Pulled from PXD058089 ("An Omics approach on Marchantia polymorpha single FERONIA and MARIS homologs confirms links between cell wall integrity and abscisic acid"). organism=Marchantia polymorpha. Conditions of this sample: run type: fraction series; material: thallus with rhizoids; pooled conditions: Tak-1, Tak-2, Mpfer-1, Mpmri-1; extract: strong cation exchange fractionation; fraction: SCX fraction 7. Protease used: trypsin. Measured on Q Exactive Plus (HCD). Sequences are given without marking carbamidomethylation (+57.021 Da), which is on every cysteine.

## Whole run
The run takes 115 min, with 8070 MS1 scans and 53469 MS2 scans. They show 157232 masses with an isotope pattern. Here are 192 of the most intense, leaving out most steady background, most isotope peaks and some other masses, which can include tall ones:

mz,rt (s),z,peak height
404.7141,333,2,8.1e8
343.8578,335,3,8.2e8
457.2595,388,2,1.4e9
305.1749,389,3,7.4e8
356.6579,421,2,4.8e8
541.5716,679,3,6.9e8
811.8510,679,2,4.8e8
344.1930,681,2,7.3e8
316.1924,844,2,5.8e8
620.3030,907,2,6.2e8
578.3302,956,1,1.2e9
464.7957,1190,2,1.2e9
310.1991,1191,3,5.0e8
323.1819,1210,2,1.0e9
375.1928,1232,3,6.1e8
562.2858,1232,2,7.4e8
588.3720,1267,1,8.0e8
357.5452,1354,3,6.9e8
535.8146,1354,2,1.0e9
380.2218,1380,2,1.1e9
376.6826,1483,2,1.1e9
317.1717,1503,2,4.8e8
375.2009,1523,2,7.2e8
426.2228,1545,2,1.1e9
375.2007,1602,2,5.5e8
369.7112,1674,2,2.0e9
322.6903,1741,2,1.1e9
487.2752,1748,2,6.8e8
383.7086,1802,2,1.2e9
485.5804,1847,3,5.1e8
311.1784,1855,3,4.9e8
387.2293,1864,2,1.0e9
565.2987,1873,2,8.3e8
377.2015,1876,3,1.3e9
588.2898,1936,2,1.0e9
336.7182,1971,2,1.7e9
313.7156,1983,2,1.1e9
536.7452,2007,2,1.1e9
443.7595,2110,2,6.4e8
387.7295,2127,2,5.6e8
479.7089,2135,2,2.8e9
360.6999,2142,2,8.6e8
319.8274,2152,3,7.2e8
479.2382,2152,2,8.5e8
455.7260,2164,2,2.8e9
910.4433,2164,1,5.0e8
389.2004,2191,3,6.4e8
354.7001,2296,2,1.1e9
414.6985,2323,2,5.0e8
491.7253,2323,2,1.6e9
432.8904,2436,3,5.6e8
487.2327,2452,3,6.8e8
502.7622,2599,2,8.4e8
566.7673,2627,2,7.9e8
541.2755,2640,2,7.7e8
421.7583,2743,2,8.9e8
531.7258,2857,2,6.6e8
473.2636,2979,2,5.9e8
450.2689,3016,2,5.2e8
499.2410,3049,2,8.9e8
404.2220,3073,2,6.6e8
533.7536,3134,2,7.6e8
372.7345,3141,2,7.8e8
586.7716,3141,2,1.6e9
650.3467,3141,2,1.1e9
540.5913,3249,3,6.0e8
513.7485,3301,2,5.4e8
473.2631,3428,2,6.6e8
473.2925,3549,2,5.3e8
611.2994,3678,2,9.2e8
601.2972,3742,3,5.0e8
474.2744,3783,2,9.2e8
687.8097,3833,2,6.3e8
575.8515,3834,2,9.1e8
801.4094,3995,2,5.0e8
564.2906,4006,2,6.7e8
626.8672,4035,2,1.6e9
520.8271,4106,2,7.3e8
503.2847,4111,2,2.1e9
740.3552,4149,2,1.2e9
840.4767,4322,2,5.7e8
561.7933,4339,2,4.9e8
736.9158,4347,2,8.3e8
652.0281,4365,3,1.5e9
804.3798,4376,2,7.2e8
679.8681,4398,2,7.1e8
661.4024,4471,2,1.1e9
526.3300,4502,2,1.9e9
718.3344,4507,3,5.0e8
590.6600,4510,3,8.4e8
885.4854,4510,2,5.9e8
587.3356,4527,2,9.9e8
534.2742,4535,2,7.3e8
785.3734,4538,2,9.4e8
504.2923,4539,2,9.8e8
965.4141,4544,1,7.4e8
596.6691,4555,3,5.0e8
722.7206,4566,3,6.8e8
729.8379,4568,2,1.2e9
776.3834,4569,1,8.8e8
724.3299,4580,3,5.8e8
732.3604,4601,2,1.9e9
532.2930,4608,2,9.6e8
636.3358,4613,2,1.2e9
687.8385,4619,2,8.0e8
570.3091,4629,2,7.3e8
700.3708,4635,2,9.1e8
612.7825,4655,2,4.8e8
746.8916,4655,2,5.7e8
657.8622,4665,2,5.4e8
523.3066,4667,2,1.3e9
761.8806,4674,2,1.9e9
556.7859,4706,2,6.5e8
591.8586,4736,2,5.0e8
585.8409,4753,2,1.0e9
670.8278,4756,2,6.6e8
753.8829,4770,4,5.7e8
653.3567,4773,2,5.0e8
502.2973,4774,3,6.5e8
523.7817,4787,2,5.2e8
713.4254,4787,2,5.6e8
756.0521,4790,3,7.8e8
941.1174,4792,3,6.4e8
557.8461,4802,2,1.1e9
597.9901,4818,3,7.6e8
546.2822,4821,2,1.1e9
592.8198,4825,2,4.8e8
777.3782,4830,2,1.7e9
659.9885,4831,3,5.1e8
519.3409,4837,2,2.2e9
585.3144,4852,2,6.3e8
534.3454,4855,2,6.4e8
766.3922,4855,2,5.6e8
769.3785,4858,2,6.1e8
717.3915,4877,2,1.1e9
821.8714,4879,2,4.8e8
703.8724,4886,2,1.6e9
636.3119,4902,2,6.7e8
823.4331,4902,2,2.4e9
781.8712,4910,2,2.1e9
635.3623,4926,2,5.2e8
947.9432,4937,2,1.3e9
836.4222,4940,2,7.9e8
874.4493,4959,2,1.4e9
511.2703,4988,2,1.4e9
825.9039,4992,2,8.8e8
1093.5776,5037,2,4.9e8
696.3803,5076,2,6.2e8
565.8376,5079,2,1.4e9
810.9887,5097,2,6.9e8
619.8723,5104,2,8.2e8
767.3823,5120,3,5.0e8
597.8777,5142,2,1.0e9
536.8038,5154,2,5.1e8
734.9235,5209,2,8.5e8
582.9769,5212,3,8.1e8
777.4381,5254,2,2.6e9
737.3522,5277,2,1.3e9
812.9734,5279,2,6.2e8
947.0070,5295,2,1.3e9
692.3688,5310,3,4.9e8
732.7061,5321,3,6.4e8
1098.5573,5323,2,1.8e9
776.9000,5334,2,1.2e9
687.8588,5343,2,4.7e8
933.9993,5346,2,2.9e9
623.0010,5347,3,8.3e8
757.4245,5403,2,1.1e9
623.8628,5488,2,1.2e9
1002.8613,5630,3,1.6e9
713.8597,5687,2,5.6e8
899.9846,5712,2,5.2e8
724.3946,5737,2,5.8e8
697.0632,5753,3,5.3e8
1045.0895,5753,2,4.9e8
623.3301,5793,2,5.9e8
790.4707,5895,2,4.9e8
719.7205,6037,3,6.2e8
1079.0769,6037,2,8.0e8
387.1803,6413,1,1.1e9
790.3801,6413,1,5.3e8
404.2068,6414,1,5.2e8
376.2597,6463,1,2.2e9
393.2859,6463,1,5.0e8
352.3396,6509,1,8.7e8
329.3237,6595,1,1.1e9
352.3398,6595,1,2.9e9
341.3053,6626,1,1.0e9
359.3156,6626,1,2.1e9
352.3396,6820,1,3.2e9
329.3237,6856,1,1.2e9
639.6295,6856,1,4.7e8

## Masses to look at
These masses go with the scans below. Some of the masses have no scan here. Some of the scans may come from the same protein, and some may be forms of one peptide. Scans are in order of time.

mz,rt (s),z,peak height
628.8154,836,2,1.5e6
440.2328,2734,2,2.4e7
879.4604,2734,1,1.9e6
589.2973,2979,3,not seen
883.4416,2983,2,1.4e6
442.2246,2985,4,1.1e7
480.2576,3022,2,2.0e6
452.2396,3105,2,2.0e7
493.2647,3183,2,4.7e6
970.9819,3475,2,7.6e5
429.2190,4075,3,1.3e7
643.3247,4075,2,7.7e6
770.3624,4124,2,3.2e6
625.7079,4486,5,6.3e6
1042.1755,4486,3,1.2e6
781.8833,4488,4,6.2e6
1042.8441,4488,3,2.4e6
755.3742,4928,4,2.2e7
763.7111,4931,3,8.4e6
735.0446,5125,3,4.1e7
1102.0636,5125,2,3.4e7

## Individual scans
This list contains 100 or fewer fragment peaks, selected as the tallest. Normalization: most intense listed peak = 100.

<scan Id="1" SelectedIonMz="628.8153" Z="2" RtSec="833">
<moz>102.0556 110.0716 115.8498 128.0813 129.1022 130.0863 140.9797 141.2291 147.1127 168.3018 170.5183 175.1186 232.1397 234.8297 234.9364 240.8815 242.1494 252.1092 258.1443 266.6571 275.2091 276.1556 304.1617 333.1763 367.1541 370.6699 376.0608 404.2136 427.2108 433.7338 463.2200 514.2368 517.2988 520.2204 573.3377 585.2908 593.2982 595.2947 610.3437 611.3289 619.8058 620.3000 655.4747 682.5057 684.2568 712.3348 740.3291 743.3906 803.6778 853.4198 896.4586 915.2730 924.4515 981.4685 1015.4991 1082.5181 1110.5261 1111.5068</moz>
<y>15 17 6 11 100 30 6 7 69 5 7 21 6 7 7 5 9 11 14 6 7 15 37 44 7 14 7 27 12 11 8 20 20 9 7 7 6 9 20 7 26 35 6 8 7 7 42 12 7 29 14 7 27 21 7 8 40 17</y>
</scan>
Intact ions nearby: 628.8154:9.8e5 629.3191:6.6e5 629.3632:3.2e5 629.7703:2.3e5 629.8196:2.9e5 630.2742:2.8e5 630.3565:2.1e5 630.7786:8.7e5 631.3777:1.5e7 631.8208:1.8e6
Fragment assignments:
m/z 102.0556: imm(E)
m/z 129.1022: y1-H2O
m/z 130.0863: y1-NH3
m/z 147.1127: y1
m/z 242.1494: internal LAG
m/z 258.1443: y2-H2O
m/z 276.1556: y2
m/z 333.1763: y3
m/z 370.6699: b6++
m/z 404.2136: y4
m/z 427.2108: b7++
m/z 514.2368: b4
m/z 517.2988: y5
m/z 619.8058: prec-H2O++
m/z 620.3000: prec-NH3++
m/z 712.3348: a6
m/z 740.3291: b6
m/z 743.3906: y7
m/z 853.4198: b7
m/z 896.4586: a8
m/z 924.4515: b8
m/z 981.4685: b9
m/z 1082.5181: y10-H2O
m/z 1110.5261: b10
Match: RENNPELAGEK
Estimated confidence: near certain
Not ruled out: n/a
Source protein: Eukaryotic translation initiation factor 2 subunit beta (AXG93_1024s1010, A0A176VPK6)

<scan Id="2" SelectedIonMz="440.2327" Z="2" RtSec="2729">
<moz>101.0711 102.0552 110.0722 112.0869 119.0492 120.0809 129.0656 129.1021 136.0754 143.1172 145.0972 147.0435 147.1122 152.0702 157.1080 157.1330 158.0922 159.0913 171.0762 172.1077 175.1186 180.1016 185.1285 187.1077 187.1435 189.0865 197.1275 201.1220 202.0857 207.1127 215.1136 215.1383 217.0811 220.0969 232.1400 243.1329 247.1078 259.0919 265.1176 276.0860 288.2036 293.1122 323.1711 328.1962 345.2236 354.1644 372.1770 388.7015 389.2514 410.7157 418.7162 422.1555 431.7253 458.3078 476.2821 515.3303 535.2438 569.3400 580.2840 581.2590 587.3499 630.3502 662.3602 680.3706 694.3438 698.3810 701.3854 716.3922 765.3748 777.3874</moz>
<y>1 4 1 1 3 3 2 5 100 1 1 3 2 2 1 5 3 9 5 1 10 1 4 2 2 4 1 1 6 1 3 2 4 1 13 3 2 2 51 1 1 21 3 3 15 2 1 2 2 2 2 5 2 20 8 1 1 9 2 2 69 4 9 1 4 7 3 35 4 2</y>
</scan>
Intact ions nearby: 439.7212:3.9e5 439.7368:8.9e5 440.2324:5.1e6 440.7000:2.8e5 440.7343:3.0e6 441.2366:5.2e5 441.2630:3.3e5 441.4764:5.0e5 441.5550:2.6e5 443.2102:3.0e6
Fragment assignments:
m/z 102.0552: imm(E)
m/z 112.0869: imm(R-NH3)
m/z 136.0754: imm(Y)
m/z 157.1080: y1-H2O
m/z 158.0922: y1-NH3
m/z 175.1186: y1
m/z 215.1136: y2-NH3
m/z 215.1383: internal EL-CO
m/z 232.1400: y2
m/z 243.1329: internal EL
m/z 259.0919: internal EE
m/z 265.1176: a2
m/z 293.1122: b2
m/z 328.1962: y3-NH3
m/z 345.2236: y3
m/z 354.1644: internal EEL-H2O
m/z 372.1770: internal EEL
m/z 422.1555: b3
m/z 458.3078: y4
m/z 535.2438: b4
m/z 569.3400: y5-H2O
m/z 587.3499: y5
m/z 698.3810: y6-H2O
m/z 716.3922: y6
Match: YEELLGR
Estimated confidence: near certain
Not ruled out: n/a
Source protein: Eukaryotic translation initiation factor 2 subunit beta (AXG93_1024s1010, A0A176VPK6)

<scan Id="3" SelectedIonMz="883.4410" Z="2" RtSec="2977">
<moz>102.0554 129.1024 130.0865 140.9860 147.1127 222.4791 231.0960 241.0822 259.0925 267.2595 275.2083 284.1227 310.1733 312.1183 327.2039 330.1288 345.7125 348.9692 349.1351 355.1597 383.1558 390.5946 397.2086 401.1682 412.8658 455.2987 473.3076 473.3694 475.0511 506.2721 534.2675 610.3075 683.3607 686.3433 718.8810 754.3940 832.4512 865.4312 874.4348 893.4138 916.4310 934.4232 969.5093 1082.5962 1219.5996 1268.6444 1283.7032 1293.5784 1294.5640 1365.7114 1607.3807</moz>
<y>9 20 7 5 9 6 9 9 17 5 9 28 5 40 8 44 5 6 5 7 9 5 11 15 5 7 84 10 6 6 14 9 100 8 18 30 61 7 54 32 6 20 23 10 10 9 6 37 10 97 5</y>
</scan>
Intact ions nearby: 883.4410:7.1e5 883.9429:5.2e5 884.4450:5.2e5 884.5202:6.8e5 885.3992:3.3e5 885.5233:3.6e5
Fragment assignments:
m/z 102.0554: a1
m/z 129.1024: y1-H2O
m/z 130.0865: y1-NH3
m/z 147.1127: y1
m/z 231.0960: a2
m/z 241.0822: b2-H2O
m/z 259.0925: b2
m/z 275.2083: y2
m/z 284.1227: internal PGE
m/z 312.1183: b3-H2O
m/z 327.2039: internal PTK
m/z 330.1288: b3
m/z 355.1597: internal APGE
m/z 383.1558: b4-H2O
m/z 397.2086: internal PGEI
m/z 401.1682: b4
m/z 455.2987: y4-H2O
m/z 473.3076: y4
m/z 534.2675: internal PGEIH
m/z 683.3607: y12++
m/z 718.8810: y13++
m/z 754.3940: y14++
m/z 832.4512: y7
m/z 874.4348: prec-H2O++
m/z 934.4232: b9
m/z 969.5093: y8
m/z 1082.5962: y9
m/z 1268.6444: y11
m/z 1293.5784: b12
m/z 1365.7114: y12
Match: EEAAPGEIHPFDPTKK
Estimated confidence: near certain
Not ruled out: n/a
Source protein: Eukaryotic translation initiation factor 2 subunit beta (AXG93_1024s1010, A0A176VPK6)

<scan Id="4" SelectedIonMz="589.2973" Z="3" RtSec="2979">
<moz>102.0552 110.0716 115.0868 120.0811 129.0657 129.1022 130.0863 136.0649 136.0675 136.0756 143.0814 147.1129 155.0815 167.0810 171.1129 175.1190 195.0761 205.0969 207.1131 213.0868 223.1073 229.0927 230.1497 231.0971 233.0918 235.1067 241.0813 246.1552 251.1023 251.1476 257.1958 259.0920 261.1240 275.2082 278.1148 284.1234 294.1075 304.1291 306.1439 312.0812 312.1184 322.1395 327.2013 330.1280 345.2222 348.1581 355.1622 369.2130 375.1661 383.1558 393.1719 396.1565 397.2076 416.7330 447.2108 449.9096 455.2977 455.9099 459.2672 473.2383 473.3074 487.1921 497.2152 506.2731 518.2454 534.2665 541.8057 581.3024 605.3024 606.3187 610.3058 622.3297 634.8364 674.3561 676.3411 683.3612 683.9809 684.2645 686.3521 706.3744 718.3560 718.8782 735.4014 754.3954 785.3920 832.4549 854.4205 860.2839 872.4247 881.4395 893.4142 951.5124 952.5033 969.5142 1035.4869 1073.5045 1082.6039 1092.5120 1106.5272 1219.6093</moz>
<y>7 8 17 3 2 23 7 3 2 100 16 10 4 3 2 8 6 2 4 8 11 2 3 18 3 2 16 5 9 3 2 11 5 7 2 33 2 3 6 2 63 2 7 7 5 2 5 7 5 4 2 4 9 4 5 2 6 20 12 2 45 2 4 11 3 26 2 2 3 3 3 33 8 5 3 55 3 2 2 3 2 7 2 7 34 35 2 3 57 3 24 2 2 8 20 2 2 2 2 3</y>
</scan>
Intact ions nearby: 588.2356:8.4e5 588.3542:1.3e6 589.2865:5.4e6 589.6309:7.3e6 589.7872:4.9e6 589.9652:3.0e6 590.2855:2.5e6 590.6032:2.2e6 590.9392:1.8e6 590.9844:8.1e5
The same neutral mass as scan 3, at another charge and at about the same time. The peaks in common include scan 3's y2, y4, y7, y8, y9, y12++, y13++ and y14++.
Fragment assignments:
m/z 102.0552: a1
m/z 110.0716: imm(H)
m/z 120.0811: imm(F)
m/z 129.1022: y1-H2O
m/z 130.0863: y1-NH3
m/z 147.1129: y1
m/z 231.0971: a2
m/z 241.0813: b2-H2O
m/z 257.1958: y2-H2O
m/z 259.0920: b2
m/z 275.2082: y2
m/z 284.1234: internal PGE
m/z 312.1184: b3-H2O
m/z 327.2013: internal PTK
m/z 330.1280: b3
m/z 355.1622: internal APGE
m/z 383.1558: b4-H2O
m/z 397.2076: internal PGEI
m/z 416.7330: y7++
m/z 455.2977: y4-H2O
m/z 473.3074: y4
m/z 497.2152: internal HPFD
m/z 534.2665: internal PGEIH
m/z 541.8057: y9++
m/z 606.3187: y10++
m/z 634.8364: y11++
m/z 674.3561: y12-H2O++
m/z 683.3612: y12++
m/z 686.3521: internal PFDPTK
m/z 718.8782: y13++
m/z 735.4014: y6
m/z 754.3954: y14++
m/z 832.4549: y7
m/z 951.5124: y8-H2O
m/z 969.5142: y8
m/z 1082.6039: y9
Match: EEAAPGEIHPFDPTKK
Estimated confidence: near certain
Not ruled out: n/a
Source protein: Eukaryotic translation initiation factor 2 subunit beta (AXG93_1024s1010, A0A176VPK6)

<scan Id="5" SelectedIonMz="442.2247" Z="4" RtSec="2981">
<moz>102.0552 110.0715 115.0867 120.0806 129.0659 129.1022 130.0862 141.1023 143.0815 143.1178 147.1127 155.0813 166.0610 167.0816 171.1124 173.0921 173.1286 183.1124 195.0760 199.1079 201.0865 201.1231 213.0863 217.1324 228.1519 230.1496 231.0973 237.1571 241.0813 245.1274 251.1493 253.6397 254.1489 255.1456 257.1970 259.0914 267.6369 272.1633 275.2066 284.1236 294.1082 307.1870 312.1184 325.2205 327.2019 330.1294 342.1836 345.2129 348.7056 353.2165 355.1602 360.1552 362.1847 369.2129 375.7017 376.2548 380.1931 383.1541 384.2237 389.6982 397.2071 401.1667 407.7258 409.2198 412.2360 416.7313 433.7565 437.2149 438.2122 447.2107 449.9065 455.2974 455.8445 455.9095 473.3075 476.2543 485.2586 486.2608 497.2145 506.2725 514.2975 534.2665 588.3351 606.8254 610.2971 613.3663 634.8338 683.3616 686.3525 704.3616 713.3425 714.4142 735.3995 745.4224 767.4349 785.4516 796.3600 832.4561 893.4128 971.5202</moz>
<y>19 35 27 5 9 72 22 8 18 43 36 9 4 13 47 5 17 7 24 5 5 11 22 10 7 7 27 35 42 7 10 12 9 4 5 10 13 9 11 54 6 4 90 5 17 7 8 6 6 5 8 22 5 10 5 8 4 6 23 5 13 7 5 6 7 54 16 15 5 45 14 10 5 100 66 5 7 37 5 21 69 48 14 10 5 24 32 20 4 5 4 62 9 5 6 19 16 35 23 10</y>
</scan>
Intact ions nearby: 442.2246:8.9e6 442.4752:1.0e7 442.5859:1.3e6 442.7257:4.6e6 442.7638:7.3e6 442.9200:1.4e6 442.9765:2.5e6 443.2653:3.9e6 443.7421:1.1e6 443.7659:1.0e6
Same neutral mass as scan 4, at another charge and at about the same time. The peaks in common include scan 4's y1, y2, y4, y6, y7, y7++, y11++ and y12++.
Fragment assignments:
m/z 102.0552: a1
m/z 110.0715: imm(H)
m/z 120.0806: imm(F)
m/z 129.1022: y1-H2O
m/z 130.0862: y1-NH3
m/z 147.1127: y1
m/z 228.1519: y4-H2O++
m/z 231.0973: a2
m/z 237.1571: y4++
m/z 241.0813: b2-H2O
m/z 257.1970: y2-H2O
m/z 259.0914: b2
m/z 275.2066: y2
m/z 284.1236: internal PGE
m/z 312.1184: b3-H2O
m/z 327.2019: internal PTK
m/z 330.1294: b3
m/z 355.1602: internal APGE
m/z 360.1552: internal PFD
m/z 362.1847: internal EIH-H2O
m/z 376.2548: y3
m/z 380.1931: internal EIH
m/z 383.1541: b4-H2O
m/z 397.2071: internal PGEI
m/z 401.1667: b4
m/z 407.7258: y7-H2O++
m/z 416.7313: y7++
m/z 437.2149: internal GEIH
m/z 455.2974: y4-H2O
m/z 455.9095: y12+++
m/z 473.3075: y4
m/z 476.2543: y8-H2O++
m/z 485.2586: y8++
m/z 497.2145: internal HPFD
m/z 534.2665: internal PGEIH
m/z 588.3351: y5
m/z 634.8338: y11++
m/z 683.3616: y12++
m/z 686.3525: internal PFDPTK
m/z 735.3995: y6
m/z 832.4561: y7
Match: EEAAPGEIHPFDPTKK
Estimated confidence: near certain
Not ruled out: n/a
Source protein: Eukaryotic translation initiation factor 2 subunit beta (AXG93_1024s1010, A0A176VPK6)

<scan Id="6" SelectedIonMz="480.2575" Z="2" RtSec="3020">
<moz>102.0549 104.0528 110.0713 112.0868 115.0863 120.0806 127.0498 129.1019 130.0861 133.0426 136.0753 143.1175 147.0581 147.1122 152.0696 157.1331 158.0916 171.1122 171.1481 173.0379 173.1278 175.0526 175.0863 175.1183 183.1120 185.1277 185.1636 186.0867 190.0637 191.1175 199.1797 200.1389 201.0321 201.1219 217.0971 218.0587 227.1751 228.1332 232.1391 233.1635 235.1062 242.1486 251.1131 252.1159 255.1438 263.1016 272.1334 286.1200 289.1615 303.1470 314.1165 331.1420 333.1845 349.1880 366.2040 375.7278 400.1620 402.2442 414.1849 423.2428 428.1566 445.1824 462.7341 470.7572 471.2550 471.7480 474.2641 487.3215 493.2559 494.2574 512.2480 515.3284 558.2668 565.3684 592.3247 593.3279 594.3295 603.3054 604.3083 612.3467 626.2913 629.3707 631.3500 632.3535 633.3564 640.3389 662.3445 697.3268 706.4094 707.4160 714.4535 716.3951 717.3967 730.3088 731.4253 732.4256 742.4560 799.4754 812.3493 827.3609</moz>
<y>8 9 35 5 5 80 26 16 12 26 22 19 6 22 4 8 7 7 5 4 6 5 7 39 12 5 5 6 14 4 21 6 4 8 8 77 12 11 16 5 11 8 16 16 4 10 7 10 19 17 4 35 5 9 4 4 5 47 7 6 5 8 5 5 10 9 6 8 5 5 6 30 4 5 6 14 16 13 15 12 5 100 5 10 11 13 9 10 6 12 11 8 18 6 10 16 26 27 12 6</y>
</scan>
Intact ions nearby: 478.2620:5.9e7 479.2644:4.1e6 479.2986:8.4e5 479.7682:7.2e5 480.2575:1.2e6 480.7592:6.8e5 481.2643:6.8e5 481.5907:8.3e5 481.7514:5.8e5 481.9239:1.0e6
Fragment assignments:
m/z 112.0868: imm(R-NH3)
m/z 133.0426: a1
m/z 158.0916: y1-NH3
m/z 175.1183: y1
m/z 190.0637: a2
m/z 218.0587: b2
m/z 272.1334: y2-NH3
m/z 289.1615: y2
m/z 303.1470: a3
m/z 331.1420: b3
m/z 402.2442: y3
m/z 428.1566: b4-NH3
m/z 445.1824: b4
m/z 471.2550: prec-H2O++
m/z 471.7480: prec-NH3++
m/z 515.3284: y4
m/z 558.2668: b5
m/z 612.3467: y5-NH3
m/z 629.3707: y5
m/z 742.4560: y6
m/z 799.4754: y7
Match: CGINIINR
Estimated confidence: near certain
Not ruled out: n/a
Source protein: Thaumatin-like protein (AXG93_2841s1270, A0A176WTI6)

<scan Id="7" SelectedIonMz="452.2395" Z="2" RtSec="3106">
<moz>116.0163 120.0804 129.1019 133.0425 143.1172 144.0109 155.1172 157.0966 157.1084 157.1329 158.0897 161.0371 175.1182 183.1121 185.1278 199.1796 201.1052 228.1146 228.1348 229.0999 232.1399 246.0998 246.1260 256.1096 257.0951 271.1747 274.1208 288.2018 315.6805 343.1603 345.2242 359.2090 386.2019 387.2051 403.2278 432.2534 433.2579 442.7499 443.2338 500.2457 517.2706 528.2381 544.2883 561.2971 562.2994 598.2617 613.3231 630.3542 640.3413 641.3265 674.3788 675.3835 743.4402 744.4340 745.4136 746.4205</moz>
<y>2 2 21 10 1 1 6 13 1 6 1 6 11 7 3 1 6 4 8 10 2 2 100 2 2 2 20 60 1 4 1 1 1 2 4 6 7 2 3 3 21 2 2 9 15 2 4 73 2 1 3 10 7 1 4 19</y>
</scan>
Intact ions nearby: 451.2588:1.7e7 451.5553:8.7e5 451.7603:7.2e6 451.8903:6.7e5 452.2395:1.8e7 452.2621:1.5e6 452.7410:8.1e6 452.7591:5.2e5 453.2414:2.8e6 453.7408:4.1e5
Fragment assignments:
m/z 133.0425: a1
m/z 157.1084: y1-H2O
m/z 158.0897: y1-NH3
m/z 175.1182: y1
m/z 246.1260: a2
m/z 256.1096: b2-H2O
m/z 271.1747: y2-NH3
m/z 274.1208: b2
m/z 288.2018: y2
m/z 315.6805: y5++
m/z 343.1603: internal IND
m/z 359.2090: a3
m/z 386.2019: y3-NH3
m/z 387.2051: b3
m/z 403.2278: y3
m/z 443.2338: prec-H2O++
m/z 500.2457: y4-NH3
m/z 517.2706: y4
m/z 598.2617: b5-H2O
m/z 613.3231: y5-NH3
m/z 630.3542: y5
m/z 743.4402: y6
Match: CIINDIR
Estimated confidence: near certain
Not ruled out: n/a
Source protein: Thaumatin-like protein (AXG93_2841s1270, A0A176WTI6)
Likely interfering peptide: GVALESLGR/2 at m/z 451.26, with b2 157.0966, b3 228.1348, y2 232.1399, y3 345.2242, y4 432.2534, y5 561.2971, y6 674.3788, y7 745.4136

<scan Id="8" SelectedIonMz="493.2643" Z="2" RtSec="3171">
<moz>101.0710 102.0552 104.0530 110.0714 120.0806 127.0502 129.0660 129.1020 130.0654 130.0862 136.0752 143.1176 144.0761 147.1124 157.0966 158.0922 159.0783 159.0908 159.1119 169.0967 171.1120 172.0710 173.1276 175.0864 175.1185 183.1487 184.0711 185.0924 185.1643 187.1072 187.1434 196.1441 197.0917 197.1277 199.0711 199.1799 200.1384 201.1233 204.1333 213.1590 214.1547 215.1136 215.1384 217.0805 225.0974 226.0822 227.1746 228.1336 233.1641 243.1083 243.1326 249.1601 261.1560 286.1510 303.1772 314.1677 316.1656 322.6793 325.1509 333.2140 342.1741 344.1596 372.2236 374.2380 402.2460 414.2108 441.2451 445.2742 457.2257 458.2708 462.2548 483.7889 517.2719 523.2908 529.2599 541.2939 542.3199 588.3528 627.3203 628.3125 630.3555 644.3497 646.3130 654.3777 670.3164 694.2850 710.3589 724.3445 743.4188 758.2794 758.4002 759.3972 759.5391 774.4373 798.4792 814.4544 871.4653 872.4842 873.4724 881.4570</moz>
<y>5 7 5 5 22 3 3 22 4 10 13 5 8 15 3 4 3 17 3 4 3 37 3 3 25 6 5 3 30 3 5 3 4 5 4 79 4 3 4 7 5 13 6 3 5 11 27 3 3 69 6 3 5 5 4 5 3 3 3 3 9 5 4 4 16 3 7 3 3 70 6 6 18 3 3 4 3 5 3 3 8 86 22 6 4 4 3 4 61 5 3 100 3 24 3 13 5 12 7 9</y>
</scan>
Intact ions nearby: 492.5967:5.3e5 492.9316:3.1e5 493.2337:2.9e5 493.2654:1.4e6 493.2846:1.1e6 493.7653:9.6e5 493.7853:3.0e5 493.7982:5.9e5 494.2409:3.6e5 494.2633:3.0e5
Fragment assignments:
m/z 144.0761: a2
m/z 158.0922: y1-NH3
m/z 159.0908: imm(W)
m/z 172.0710: b2
m/z 175.1185: y1
m/z 215.1136: a3
m/z 225.0974: b3-H2O
m/z 226.0822: b3-NH3
m/z 228.1336: internal GAV
m/z 243.1083: b3
m/z 314.1677: y5-NH3++
m/z 322.6793: y5++
m/z 325.1509: b4-NH3
m/z 342.1741: b4
m/z 414.2108: internal GAVW
m/z 441.2451: y4-NH3
m/z 458.2708: y4
m/z 627.3203: y5-NH3
m/z 644.3497: y5
m/z 743.4188: y6
m/z 814.4544: y7
Match: NGAVWPSVR
Estimated confidence: near certain
Not ruled out: n/a
Source protein: Thaumatin-like protein (AXG93_2841s1270, A0A176WTI6)
Likely interfering peptide: IILEDVQR/2 at m/z 493.29, with b2 227.1746, y2 303.1772, y3 402.2460, y4 517.2719, y5 646.3130, y6 759.3972, y7 872.4842

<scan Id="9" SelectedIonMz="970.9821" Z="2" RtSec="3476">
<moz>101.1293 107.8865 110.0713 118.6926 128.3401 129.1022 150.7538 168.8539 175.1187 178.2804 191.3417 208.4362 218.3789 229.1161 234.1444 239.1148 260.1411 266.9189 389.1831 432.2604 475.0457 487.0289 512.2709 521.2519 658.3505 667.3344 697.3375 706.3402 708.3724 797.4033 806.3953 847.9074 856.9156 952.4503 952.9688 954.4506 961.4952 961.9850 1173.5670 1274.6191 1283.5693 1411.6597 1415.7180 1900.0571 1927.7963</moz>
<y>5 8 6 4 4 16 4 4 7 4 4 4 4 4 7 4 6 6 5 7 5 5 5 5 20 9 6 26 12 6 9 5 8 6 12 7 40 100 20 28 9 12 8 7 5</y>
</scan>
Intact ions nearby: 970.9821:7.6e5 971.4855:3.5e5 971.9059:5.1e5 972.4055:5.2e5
Fragment assignments:
m/z 110.0713: imm(H)
m/z 175.1187: y1
m/z 229.1161: b2
m/z 239.1148: internal HT
m/z 432.2604: y4
m/z 512.2709: b5-H2O
m/z 521.2519: b10++
m/z 658.3505: y6
m/z 667.3344: b6
m/z 697.3375: y13-H2O++
m/z 706.3402: y13++
m/z 797.4033: y15-H2O++
m/z 806.3953: y15++
m/z 847.9074: y16-H2O++
m/z 856.9156: y16++
m/z 954.4506: b9
m/z 961.9850: prec-H2O++
m/z 1173.5670: y11
m/z 1274.6191: y12
m/z 1411.6597: y13
Match: EVTSLHTGESELPEGVTR
Estimated confidence: near certain
Not ruled out: n/a
Source protein: SMP-30/Gluconolactonase/LRE-like region domain-containing protein (AXG93_392s1060, A0A176WQ80)

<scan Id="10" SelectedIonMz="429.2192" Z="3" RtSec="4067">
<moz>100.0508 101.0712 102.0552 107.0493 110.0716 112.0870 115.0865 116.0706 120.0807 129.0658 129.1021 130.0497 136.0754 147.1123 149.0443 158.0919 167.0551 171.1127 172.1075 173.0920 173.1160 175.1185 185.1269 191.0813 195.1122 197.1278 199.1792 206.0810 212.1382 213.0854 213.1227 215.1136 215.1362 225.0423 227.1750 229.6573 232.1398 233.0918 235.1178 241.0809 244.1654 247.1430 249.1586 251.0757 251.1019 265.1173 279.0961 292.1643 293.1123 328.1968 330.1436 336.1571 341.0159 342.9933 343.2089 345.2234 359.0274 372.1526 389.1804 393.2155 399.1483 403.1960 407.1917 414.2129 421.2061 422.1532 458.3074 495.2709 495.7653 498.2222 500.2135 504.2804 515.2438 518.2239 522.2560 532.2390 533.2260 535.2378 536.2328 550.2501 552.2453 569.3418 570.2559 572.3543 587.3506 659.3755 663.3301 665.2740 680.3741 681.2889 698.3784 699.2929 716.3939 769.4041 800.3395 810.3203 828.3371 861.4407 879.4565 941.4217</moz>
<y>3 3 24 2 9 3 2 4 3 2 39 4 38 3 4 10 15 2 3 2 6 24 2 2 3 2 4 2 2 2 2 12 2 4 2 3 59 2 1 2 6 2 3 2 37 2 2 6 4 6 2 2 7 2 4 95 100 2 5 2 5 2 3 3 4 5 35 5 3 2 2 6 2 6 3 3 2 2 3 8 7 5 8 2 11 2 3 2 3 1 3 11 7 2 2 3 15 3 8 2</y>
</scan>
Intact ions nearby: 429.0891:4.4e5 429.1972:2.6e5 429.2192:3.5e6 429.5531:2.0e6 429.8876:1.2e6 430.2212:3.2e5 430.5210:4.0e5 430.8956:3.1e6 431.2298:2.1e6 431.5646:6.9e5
Relative to scan 2, the neutral mass is about 406.18 Da heavier. The peaks in common include scan 2's y1, y2, y3, y4, y5 and y6. Moved by the same mass: scan 2's b2 to 699.2929 (b5 here), b3 to 828.3371 (b6 here), b4 to 941.4217 (b7 here).
Fragment assignments:
m/z 102.0552: imm(E)
m/z 112.0870: imm(R-NH3)
m/z 136.0754: imm(Y)
m/z 158.0919: y1-NH3
m/z 171.1127: internal LG
m/z 173.1160: y3++
m/z 175.1185: y1
m/z 199.1792: internal LL-CO
m/z 215.1136: y2-NH3
m/z 227.1750: internal LL
m/z 229.6573: y4++
m/z 232.1398: y2
m/z 251.1019: a2
m/z 265.1173: internal YE-CO
m/z 279.0961: b2
m/z 292.1643: internal YK
m/z 293.1123: internal YE
m/z 328.1968: y3-NH3
m/z 345.2234: y3
m/z 389.1804: b3-H2O
m/z 403.1960: internal KYE-H2O
m/z 407.1917: b3
m/z 421.2061: internal KYE
m/z 422.1532: internal YEE
m/z 458.3074: y4
m/z 495.2709: y8-H2O++
m/z 495.7653: y8-NH3++
m/z 504.2804: y8++
m/z 535.2378: internal YEEL
m/z 550.2501: internal KYEE
m/z 552.2453: b4-H2O
m/z 569.3418: y5-H2O
m/z 570.2559: b4
m/z 587.3506: y5
m/z 681.2889: b5-H2O
m/z 698.3784: y6-H2O
m/z 699.2929: b5
m/z 716.3939: y6
m/z 800.3395: a6
m/z 810.3203: b6-H2O
m/z 828.3371: b6
m/z 861.4407: y7-H2O
m/z 879.4565: y7
m/z 941.4217: b7
Match: DYKYEELLGR
Estimated confidence: near certain
Not ruled out: n/a
Source protein: Eukaryotic translation initiation factor 2 subunit beta (AXG93_1024s1010, A0A176VPK6)

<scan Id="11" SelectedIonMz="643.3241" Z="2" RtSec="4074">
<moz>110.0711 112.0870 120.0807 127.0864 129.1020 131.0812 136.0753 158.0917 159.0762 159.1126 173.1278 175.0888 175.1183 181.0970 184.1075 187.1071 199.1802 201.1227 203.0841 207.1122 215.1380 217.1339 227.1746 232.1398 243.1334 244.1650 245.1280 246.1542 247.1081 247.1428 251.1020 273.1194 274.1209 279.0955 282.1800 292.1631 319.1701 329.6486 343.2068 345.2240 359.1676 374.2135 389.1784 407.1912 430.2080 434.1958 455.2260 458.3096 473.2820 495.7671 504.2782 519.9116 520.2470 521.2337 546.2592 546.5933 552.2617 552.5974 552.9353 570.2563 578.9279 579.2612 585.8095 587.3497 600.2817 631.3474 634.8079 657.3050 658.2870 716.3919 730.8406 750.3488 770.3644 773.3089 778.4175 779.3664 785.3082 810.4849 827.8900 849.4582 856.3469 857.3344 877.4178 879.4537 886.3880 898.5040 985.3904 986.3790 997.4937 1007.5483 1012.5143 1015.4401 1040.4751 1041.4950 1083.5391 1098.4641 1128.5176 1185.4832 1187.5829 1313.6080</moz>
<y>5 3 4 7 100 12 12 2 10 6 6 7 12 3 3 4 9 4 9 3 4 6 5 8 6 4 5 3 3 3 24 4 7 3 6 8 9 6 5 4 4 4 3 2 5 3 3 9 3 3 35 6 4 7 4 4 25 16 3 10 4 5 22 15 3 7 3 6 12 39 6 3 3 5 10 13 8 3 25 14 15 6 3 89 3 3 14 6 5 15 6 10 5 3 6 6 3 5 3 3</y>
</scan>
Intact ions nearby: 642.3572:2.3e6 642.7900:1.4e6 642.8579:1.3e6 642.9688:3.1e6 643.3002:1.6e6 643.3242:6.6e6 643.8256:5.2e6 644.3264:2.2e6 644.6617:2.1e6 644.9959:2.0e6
Same neutral mass as scan 10, in a different charge state and at about the same time. Shared peaks include that scan's y1, y2, y3, y4, y5, y6, y7 and y8++.
Fragment assignments:
m/z 112.0870: imm(R-NH3)
m/z 136.0753: imm(Y)
m/z 158.0917: y1-NH3
m/z 175.1183: y1
m/z 232.1398: y2
m/z 251.1020: a2
m/z 279.0955: b2
m/z 345.2240: y3
m/z 389.1784: b3-H2O
m/z 407.1912: b3
m/z 455.2260: internal YKY
m/z 458.3096: y4
m/z 495.7671: y8-NH3++
m/z 504.2782: y8++
m/z 570.2563: b4
m/z 585.8095: y9++
m/z 587.3497: y5
m/z 634.8079: prec-NH3++
m/z 716.3919: y6
m/z 879.4537: y7
m/z 1007.5483: y8
Match: DYKYEELLGR
Estimated confidence: near certain
Not ruled out: n/a
Source protein: Eukaryotic translation initiation factor 2 subunit beta (AXG93_1024s1010, A0A176VPK6)

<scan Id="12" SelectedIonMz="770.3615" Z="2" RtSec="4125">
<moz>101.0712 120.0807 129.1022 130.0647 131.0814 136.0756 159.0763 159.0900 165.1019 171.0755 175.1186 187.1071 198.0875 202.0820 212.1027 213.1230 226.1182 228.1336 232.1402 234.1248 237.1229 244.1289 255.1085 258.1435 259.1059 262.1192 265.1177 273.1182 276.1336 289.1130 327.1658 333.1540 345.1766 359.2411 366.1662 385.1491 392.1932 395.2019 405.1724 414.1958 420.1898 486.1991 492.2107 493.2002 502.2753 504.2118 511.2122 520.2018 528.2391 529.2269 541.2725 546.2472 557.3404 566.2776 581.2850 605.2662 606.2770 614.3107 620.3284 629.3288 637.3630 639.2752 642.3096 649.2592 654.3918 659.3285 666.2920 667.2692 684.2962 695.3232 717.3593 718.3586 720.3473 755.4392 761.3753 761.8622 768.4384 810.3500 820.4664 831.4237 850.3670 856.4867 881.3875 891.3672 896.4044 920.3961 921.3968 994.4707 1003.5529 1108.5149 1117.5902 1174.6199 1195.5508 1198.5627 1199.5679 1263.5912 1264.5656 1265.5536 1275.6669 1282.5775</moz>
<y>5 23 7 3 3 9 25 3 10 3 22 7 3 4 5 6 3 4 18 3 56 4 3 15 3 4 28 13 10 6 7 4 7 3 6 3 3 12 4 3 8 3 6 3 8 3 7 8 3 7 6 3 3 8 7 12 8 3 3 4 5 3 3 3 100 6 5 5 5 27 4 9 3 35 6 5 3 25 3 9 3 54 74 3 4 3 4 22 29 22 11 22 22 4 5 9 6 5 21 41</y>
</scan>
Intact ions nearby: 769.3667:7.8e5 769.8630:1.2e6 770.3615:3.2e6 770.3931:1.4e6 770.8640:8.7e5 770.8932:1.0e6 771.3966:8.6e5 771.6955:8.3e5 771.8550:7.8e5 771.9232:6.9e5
Fragment assignments:
m/z 131.0814: a2
m/z 136.0756: imm(Y)
m/z 159.0763: b2
m/z 159.0900: imm(W)
m/z 175.1186: y1
m/z 226.1182: internal GVS-H2O
m/z 232.1402: y2
m/z 244.1289: internal GVS
m/z 258.1435: b3
m/z 289.1130: internal SSN
m/z 327.1658: b4-H2O
m/z 345.1766: b4
m/z 395.2019: y3
m/z 414.1958: b5-H2O
m/z 528.2391: b6-H2O
m/z 529.2269: b6-NH3
m/z 546.2472: b6
m/z 581.2850: y4
m/z 642.3096: b7-NH3
m/z 659.3285: b7
m/z 695.3232: y5
m/z 810.3500: y6
m/z 881.3875: y7
m/z 994.4707: y8
m/z 1108.5149: y9
m/z 1195.5508: y10
m/z 1264.5656: y11-H2O
m/z 1265.5536: y11-NH3
m/z 1282.5775: y11
Match: TGVSSNIADNWYGR
Estimated confidence: near certain
Not ruled out: n/a
Source protein: SMP-30/Gluconolactonase/LRE-like region domain-containing protein (AXG93_392s1060, A0A176WQ80)
Likely interfering peptide: TYTGNFTTPPTALR/2 at m/z 770.39, with b2 265.1177, y3 359.2411, b3 366.1662, y5 557.3404, y6 654.3918, b6 684.2962, y7 755.4392, y8 856.4867, y9 1003.5529, y10 1117.5902, y11 1174.6199, y12 1275.6669

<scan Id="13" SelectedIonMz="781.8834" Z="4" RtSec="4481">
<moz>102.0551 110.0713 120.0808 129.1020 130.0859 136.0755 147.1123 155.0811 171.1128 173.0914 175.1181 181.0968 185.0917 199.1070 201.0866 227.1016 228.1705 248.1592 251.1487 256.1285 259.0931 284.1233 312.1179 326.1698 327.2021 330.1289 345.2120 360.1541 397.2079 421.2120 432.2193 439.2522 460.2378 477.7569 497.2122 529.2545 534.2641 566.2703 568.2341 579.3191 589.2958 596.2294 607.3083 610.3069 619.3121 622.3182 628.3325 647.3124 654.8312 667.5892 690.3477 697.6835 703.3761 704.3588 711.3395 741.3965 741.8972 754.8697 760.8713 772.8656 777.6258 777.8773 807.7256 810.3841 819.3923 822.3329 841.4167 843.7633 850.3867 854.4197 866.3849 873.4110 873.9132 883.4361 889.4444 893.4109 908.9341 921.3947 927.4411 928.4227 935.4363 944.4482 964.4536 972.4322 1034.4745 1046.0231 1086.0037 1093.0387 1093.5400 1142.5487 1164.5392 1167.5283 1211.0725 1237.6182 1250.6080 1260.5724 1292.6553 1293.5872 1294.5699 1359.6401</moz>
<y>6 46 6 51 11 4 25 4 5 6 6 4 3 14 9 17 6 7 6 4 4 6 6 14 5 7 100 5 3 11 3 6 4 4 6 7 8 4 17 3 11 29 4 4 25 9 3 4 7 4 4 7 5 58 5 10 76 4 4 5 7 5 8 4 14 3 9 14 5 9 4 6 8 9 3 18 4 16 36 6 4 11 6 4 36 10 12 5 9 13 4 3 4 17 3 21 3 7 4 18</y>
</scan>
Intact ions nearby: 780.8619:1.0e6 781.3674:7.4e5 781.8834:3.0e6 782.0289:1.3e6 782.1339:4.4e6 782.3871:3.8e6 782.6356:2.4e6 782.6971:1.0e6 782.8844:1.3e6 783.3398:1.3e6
Fragment assignments:
m/z 102.0551: imm(E)
m/z 110.0713: imm(H)
m/z 120.0808: imm(F)
m/z 129.1020: y1-H2O
m/z 130.0859: y1-NH3
m/z 147.1123: y1
m/z 155.0811: internal PG
m/z 171.1128: internal PT-CO
m/z 173.0914: a2
m/z 181.0968: internal PT-H2O
m/z 199.1070: internal PT
m/z 201.0866: b2
m/z 227.1016: internal PE
m/z 228.1705: internal VK
m/z 248.1592: y2
m/z 251.1487: internal IH
m/z 259.0931: internal EE
m/z 284.1233: internal PGE
m/z 312.1179: b3-H2O
m/z 326.1698: internal PEV
m/z 327.2021: y3-H2O
m/z 330.1289: b3
m/z 345.2120: y3
m/z 360.1541: internal PFD
m/z 397.2079: internal PGEI
m/z 421.2120: y7++
m/z 439.2522: internal PEVL
m/z 460.2378: y4
m/z 477.7569: y8++
m/z 497.2122: internal HPFD
m/z 534.2641: internal PGEIH
m/z 566.2703: b10++
m/z 568.2341: a5
m/z 589.2958: y16+++
m/z 596.2294: b5
m/z 607.3083: y5
m/z 610.3069: y11-H2O++
m/z 619.3121: y11++
m/z 622.3182: y17+++
m/z 654.8312: y12++
m/z 690.3477: y13++
m/z 697.6835: y19+++
m/z 704.3588: y6
m/z 754.8697: y14++
m/z 777.6258: prec-NH3++++
m/z 777.8773: prec-NH3++++ 13C
m/z 807.7256: b22+++
m/z 810.3841: y15-H2O++
m/z 819.3923: y15++
m/z 822.3329: b7
m/z 841.4167: y7
m/z 843.7633: y23+++
m/z 873.4110: b15++
m/z 873.9132: b15++ 13C
m/z 883.4361: y16++
m/z 889.4444: y24+++
m/z 908.9341: b16++
m/z 921.3947: b8
m/z 927.4411: b25+++
m/z 935.4363: b17-H2O++
m/z 944.4482: b17++
m/z 1034.4745: b9
m/z 1046.0231: y19++
m/z 1086.0037: b20++
m/z 1142.5487: b21++
m/z 1211.0725: b22++
m/z 1237.6182: y11
m/z 1250.6080: b23-H2O++
m/z 1260.5724: b11
m/z 1359.6401: b12
Match: AEEEHPEVLPEVKEEAAPGEIHPFDPTK
Estimated confidence: near certain
Not ruled out: n/a
Source protein: Eukaryotic translation initiation factor 2 subunit beta (AXG93_1024s1010, A0A176VPK6)

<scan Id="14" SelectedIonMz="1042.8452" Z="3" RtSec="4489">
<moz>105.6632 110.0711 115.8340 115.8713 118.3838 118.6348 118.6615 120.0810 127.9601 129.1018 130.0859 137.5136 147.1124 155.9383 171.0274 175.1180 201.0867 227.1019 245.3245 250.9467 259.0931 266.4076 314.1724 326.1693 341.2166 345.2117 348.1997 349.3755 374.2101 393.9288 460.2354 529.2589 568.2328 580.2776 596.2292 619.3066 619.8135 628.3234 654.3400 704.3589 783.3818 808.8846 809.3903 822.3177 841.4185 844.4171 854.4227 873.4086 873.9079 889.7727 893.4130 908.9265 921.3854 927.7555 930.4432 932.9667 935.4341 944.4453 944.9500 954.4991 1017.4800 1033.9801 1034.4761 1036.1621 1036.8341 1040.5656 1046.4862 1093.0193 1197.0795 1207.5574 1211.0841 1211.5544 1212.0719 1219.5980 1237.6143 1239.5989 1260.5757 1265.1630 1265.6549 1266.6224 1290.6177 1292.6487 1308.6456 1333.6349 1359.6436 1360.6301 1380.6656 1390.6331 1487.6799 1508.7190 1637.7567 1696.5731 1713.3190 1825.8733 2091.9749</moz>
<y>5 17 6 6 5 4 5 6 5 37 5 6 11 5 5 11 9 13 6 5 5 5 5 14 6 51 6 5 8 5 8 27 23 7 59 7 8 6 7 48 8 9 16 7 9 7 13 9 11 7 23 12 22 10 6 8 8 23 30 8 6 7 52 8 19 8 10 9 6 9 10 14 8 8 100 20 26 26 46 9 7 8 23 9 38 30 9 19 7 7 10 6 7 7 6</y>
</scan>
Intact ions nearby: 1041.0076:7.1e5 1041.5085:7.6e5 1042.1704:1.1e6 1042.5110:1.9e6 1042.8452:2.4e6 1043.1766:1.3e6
Fragment assignments:
m/z 110.0711: imm(H)
m/z 120.0810: imm(F)
m/z 129.1018: y1-H2O
m/z 130.0859: y1-NH3
m/z 147.1124: y1
m/z 201.0867: b2
m/z 227.1019: internal PE
m/z 259.0931: internal EE
m/z 326.1693: internal PEV
m/z 345.2117: y3
m/z 348.1997: internal IHP
m/z 460.2354: y4
m/z 568.2328: a5
m/z 596.2292: b5
m/z 619.3066: y11++
m/z 619.8135: y11++ 13C
m/z 704.3589: y6
m/z 808.8846: b14++
m/z 809.3903: b14++ 13C
m/z 822.3177: b7
m/z 841.4185: y7
m/z 873.4086: b15++
m/z 873.9079: b15++ 13C
m/z 908.9265: b16++
m/z 921.3854: b8
m/z 932.9667: y17++
m/z 935.4341: b17-H2O++
m/z 944.4453: b17++
m/z 944.9500: b17++ 13C
m/z 954.4991: y8
m/z 1034.4761: b9
m/z 1036.1621: prec-H2O+++
m/z 1211.0841: b22++
m/z 1219.5980: y11-H2O
m/z 1237.6143: y11
m/z 1260.5757: b11
m/z 1265.1630: y23++
m/z 1265.6549: y23++ 13C
m/z 1290.6177: y12-H2O
m/z 1308.6456: y12
m/z 1359.6436: b12
m/z 1390.6331: b25++
m/z 1508.7190: y14
m/z 1637.7567: y15
Match: AEEEHPEVLPEVKEEAAPGEIHPFDPTK as its M+2 isotope
Estimated confidence: near certain
Not ruled out: n/a
Source protein: Eukaryotic translation initiation factor 2 subunit beta (AXG93_1024s1010, A0A176VPK6)

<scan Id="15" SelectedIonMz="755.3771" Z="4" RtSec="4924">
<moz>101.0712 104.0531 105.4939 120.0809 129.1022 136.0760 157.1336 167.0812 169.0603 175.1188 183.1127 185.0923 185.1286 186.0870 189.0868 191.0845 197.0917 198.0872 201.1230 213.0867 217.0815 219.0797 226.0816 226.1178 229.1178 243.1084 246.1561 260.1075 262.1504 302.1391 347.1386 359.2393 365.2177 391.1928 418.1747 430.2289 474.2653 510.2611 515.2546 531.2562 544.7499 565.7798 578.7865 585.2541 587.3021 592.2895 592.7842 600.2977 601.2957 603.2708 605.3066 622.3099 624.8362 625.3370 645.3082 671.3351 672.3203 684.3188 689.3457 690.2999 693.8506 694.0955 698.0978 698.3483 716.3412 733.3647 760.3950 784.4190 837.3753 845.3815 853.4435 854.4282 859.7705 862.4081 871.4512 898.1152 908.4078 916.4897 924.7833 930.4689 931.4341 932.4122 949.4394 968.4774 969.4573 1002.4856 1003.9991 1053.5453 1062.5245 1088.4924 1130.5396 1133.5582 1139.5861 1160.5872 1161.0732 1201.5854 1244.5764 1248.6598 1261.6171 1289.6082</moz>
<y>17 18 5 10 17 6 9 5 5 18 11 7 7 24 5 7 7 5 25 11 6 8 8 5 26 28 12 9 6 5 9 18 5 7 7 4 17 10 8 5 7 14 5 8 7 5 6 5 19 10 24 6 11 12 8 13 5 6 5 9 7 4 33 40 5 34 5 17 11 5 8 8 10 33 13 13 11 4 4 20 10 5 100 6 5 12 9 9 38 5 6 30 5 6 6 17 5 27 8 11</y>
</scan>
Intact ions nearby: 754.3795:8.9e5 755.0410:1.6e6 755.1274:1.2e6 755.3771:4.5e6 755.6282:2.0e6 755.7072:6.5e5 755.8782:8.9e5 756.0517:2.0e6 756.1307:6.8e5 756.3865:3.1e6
Fragment assignments:
m/z 101.0712: imm(Q)
m/z 120.0809: imm(F)
m/z 175.1188: y1
m/z 201.1230: a2
m/z 229.1178: b2
m/z 262.1504: y2
m/z 302.1391: y5++
m/z 391.1928: y3
m/z 531.2562: y10-NH3++
m/z 585.2541: y5-H2O
m/z 603.2708: y5
m/z 645.3082: y12++
m/z 690.2999: y6
m/z 698.0978: y26++++
m/z 698.3483: y26++++ 13C
m/z 837.3753: y7
m/z 859.7705: y24+++
m/z 898.1152: y25+++
m/z 908.4078: y8
m/z 930.4689: y26+++
m/z 968.4774: y17++
m/z 1003.9991: y18++
m/z 1053.5453: y19++
m/z 1160.5872: y21++
m/z 1201.5854: y22-NH3++
m/z 1289.6082: y12
Match: IDPDGTVDVVADKFQKPNGLAFSPDESR as its M+1 isotope
Estimated confidence: near certain
Not ruled out: n/a
Source protein: SMP-30/Gluconolactonase/LRE-like region domain-containing protein (AXG93_392s1060, A0A176WQ80)

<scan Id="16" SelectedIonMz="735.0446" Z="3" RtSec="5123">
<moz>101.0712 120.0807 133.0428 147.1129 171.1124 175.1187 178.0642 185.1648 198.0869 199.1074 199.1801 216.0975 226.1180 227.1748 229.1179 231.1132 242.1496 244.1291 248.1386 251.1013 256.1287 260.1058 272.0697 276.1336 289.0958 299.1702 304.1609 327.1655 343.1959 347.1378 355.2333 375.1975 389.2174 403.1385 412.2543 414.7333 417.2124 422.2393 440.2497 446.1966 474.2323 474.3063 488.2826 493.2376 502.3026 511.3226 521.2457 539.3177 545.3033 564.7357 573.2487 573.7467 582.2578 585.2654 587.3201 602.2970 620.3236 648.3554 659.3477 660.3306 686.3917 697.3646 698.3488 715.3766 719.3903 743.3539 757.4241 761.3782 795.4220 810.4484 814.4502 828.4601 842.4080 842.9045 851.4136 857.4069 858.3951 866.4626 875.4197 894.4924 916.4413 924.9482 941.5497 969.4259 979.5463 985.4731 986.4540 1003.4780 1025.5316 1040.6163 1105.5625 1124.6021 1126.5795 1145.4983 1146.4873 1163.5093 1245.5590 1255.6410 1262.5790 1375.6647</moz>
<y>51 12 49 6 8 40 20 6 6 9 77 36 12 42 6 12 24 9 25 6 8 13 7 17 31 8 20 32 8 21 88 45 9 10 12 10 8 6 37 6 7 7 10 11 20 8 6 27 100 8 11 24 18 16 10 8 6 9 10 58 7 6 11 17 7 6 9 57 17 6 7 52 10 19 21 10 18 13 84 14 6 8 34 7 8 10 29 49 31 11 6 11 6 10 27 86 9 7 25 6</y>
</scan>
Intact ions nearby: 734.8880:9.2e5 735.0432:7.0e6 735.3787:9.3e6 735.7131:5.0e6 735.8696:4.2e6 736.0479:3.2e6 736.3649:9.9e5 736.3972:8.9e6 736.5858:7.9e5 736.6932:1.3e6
Fragment assignments:
m/z 101.0712: imm(Q)
m/z 120.0807: imm(F)
m/z 133.0428: imm(C(cam))
m/z 171.1124: internal GL
m/z 175.1187: y1
m/z 199.1074: internal PT
m/z 199.1801: a2
m/z 227.1748: b2
m/z 242.1496: internal IQ
m/z 248.1386: internal QF-CO
m/z 256.1287: internal PTG
m/z 260.1058: internal VC
m/z 276.1336: internal QF
m/z 289.0958: internal CQ
m/z 304.1609: y2
m/z 327.1655: internal PTGA
m/z 343.1959: internal TGAL
m/z 355.2333: b3
m/z 375.1975: y3
m/z 389.2174: internal IQF
m/z 403.1385: internal CQN
m/z 440.2497: internal PTGAL
m/z 474.2323: internal QFPT
m/z 474.3063: a4
m/z 488.2826: y4
m/z 493.2376: y9-H2O++
m/z 502.3026: b4
m/z 539.3177: internal PTGALV
m/z 545.3033: y5
m/z 573.2487: y10-H2O++
m/z 573.7467: y10-NH3++
m/z 582.2578: y10++
m/z 660.3306: y6
m/z 757.4241: b7
m/z 761.3782: y7
m/z 810.4484: b8-H2O
m/z 828.4601: b8
m/z 842.4080: y16-H2O++
m/z 842.9045: y16-NH3++
m/z 851.4136: y16++
m/z 857.4069: y8-H2O
m/z 858.3951: y8-NH3
m/z 875.4197: y8
m/z 916.4413: y17-NH3++
m/z 924.9482: y17++
m/z 941.5497: b9
m/z 985.4731: y9-H2O
m/z 986.4540: y9-NH3
m/z 1003.4780: y9
m/z 1040.6163: b10
m/z 1145.4983: y10-H2O
m/z 1146.4873: y10-NH3
m/z 1163.5093: y10
m/z 1245.5590: y11-NH3
m/z 1262.5790: y11
m/z 1375.6647: y12
Match: LIQFPTGALVCQNTDGLAER
Estimated confidence: near certain
Not ruled out: n/a
Source protein: Thaumatin-like protein (AXG93_2841s1270, A0A176WTI6)
Likely interfering peptide: TNMVMVFGEITTK/2 at m/z 735.87, with y1 147.1129, b2 216.0975, b3 347.1378, y6 648.3554, y7 795.4220, y8 894.4924, y9 1025.5316, y10 1124.6021, y11 1255.6410

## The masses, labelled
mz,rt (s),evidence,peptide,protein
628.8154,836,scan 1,RENNPELAGEK,Eukaryotic translation initiation factor 2 subunit beta (A0A176VPK6)
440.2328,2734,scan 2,YEELLGR,Eukaryotic translation initiation factor 2 subunit beta (A0A176VPK6)
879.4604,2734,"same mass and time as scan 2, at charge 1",YEELLGR,Eukaryotic translation initiation factor 2 subunit beta (A0A176VPK6)
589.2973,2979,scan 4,EEAAPGEIHPFDPTKK,Eukaryotic translation initiation factor 2 subunit beta (A0A176VPK6)
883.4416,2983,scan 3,EEAAPGEIHPFDPTKK,Eukaryotic translation initiation factor 2 subunit beta (A0A176VPK6)
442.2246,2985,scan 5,EEAAPGEIHPFDPTKK,Eukaryotic translation initiation factor 2 subunit beta (A0A176VPK6)
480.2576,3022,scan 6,CGINIINR,Thaumatin-like protein (A0A176WTI6)
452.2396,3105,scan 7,CIINDIR,Thaumatin-like protein (A0A176WTI6)
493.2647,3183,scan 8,NGAVWPSVR,Thaumatin-like protein (A0A176WTI6)
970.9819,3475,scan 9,EVTSLHTGESELPEGVTR,SMP-30/Gluconolactonase/LRE-like region domain-containing protein (A0A176WQ80)
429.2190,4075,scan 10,DYKYEELLGR,Eukaryotic translation initiation factor 2 subunit beta (A0A176VPK6)
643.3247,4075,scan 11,DYKYEELLGR,Eukaryotic translation initiation factor 2 subunit beta (A0A176VPK6)
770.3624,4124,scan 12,TGVSSNIADNWYGR,SMP-30/Gluconolactonase/LRE-like region domain-containing protein (A0A176WQ80)
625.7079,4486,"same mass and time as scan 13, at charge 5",AEEEHPEVLPEVKEEAAPGEIHPFDPTK,Eukaryotic translation initiation factor 2 subunit beta (A0A176VPK6)
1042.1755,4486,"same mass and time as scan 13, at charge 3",AEEEHPEVLPEVKEEAAPGEIHPFDPTK,Eukaryotic translation initiation factor 2 subunit beta (A0A176VPK6)
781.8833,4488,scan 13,AEEEHPEVLPEVKEEAAPGEIHPFDPTK,Eukaryotic translation initiation factor 2 subunit beta (A0A176VPK6)
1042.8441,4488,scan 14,AEEEHPEVLPEVKEEAAPGEIHPFDPTK as its M+2 isotope,Eukaryotic translation initiation factor 2 subunit beta (A0A176VPK6)
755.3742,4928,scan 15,IDPDGTVDVVADKFQKPNGLAFSPDESR as its M+1 isotope,SMP-30/Gluconolactonase/LRE-like region domain-containing protein (A0A176WQ80)
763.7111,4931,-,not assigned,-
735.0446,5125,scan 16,LIQFPTGALVCQNTDGLAER,Thaumatin-like protein (A0A176WTI6)
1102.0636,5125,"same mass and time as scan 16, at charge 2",LIQFPTGALVCQNTDGLAER,Thaumatin-like protein (A0A176WTI6)

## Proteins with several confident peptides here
- Scans 1, 2, 3, 4, 5, 10, 11, 13 and 14: 5 peptides of Eukaryotic translation initiation factor 2 subunit beta (AXG93_1024s1010, A0A176VPK6). These scans cover residues 2-30, 130-139 and 145-155 of its 285 residues.
- Scans 6, 7, 8 and 16: 4 peptides of Thaumatin-like protein (AXG93_2841s1270, A0A176WTI6). These scans cover residues 23-30, 74-82, 148-154 and 163-182 of its 246 residues.
- Scans 9, 12 and 15: 3 peptides of SMP-30/Gluconolactonase/LRE-like region domain-containing protein (AXG93_392s1060, A0A176WQ80). These scans cover residues 115-132, 258-271 and 314-341 of its 480 residues.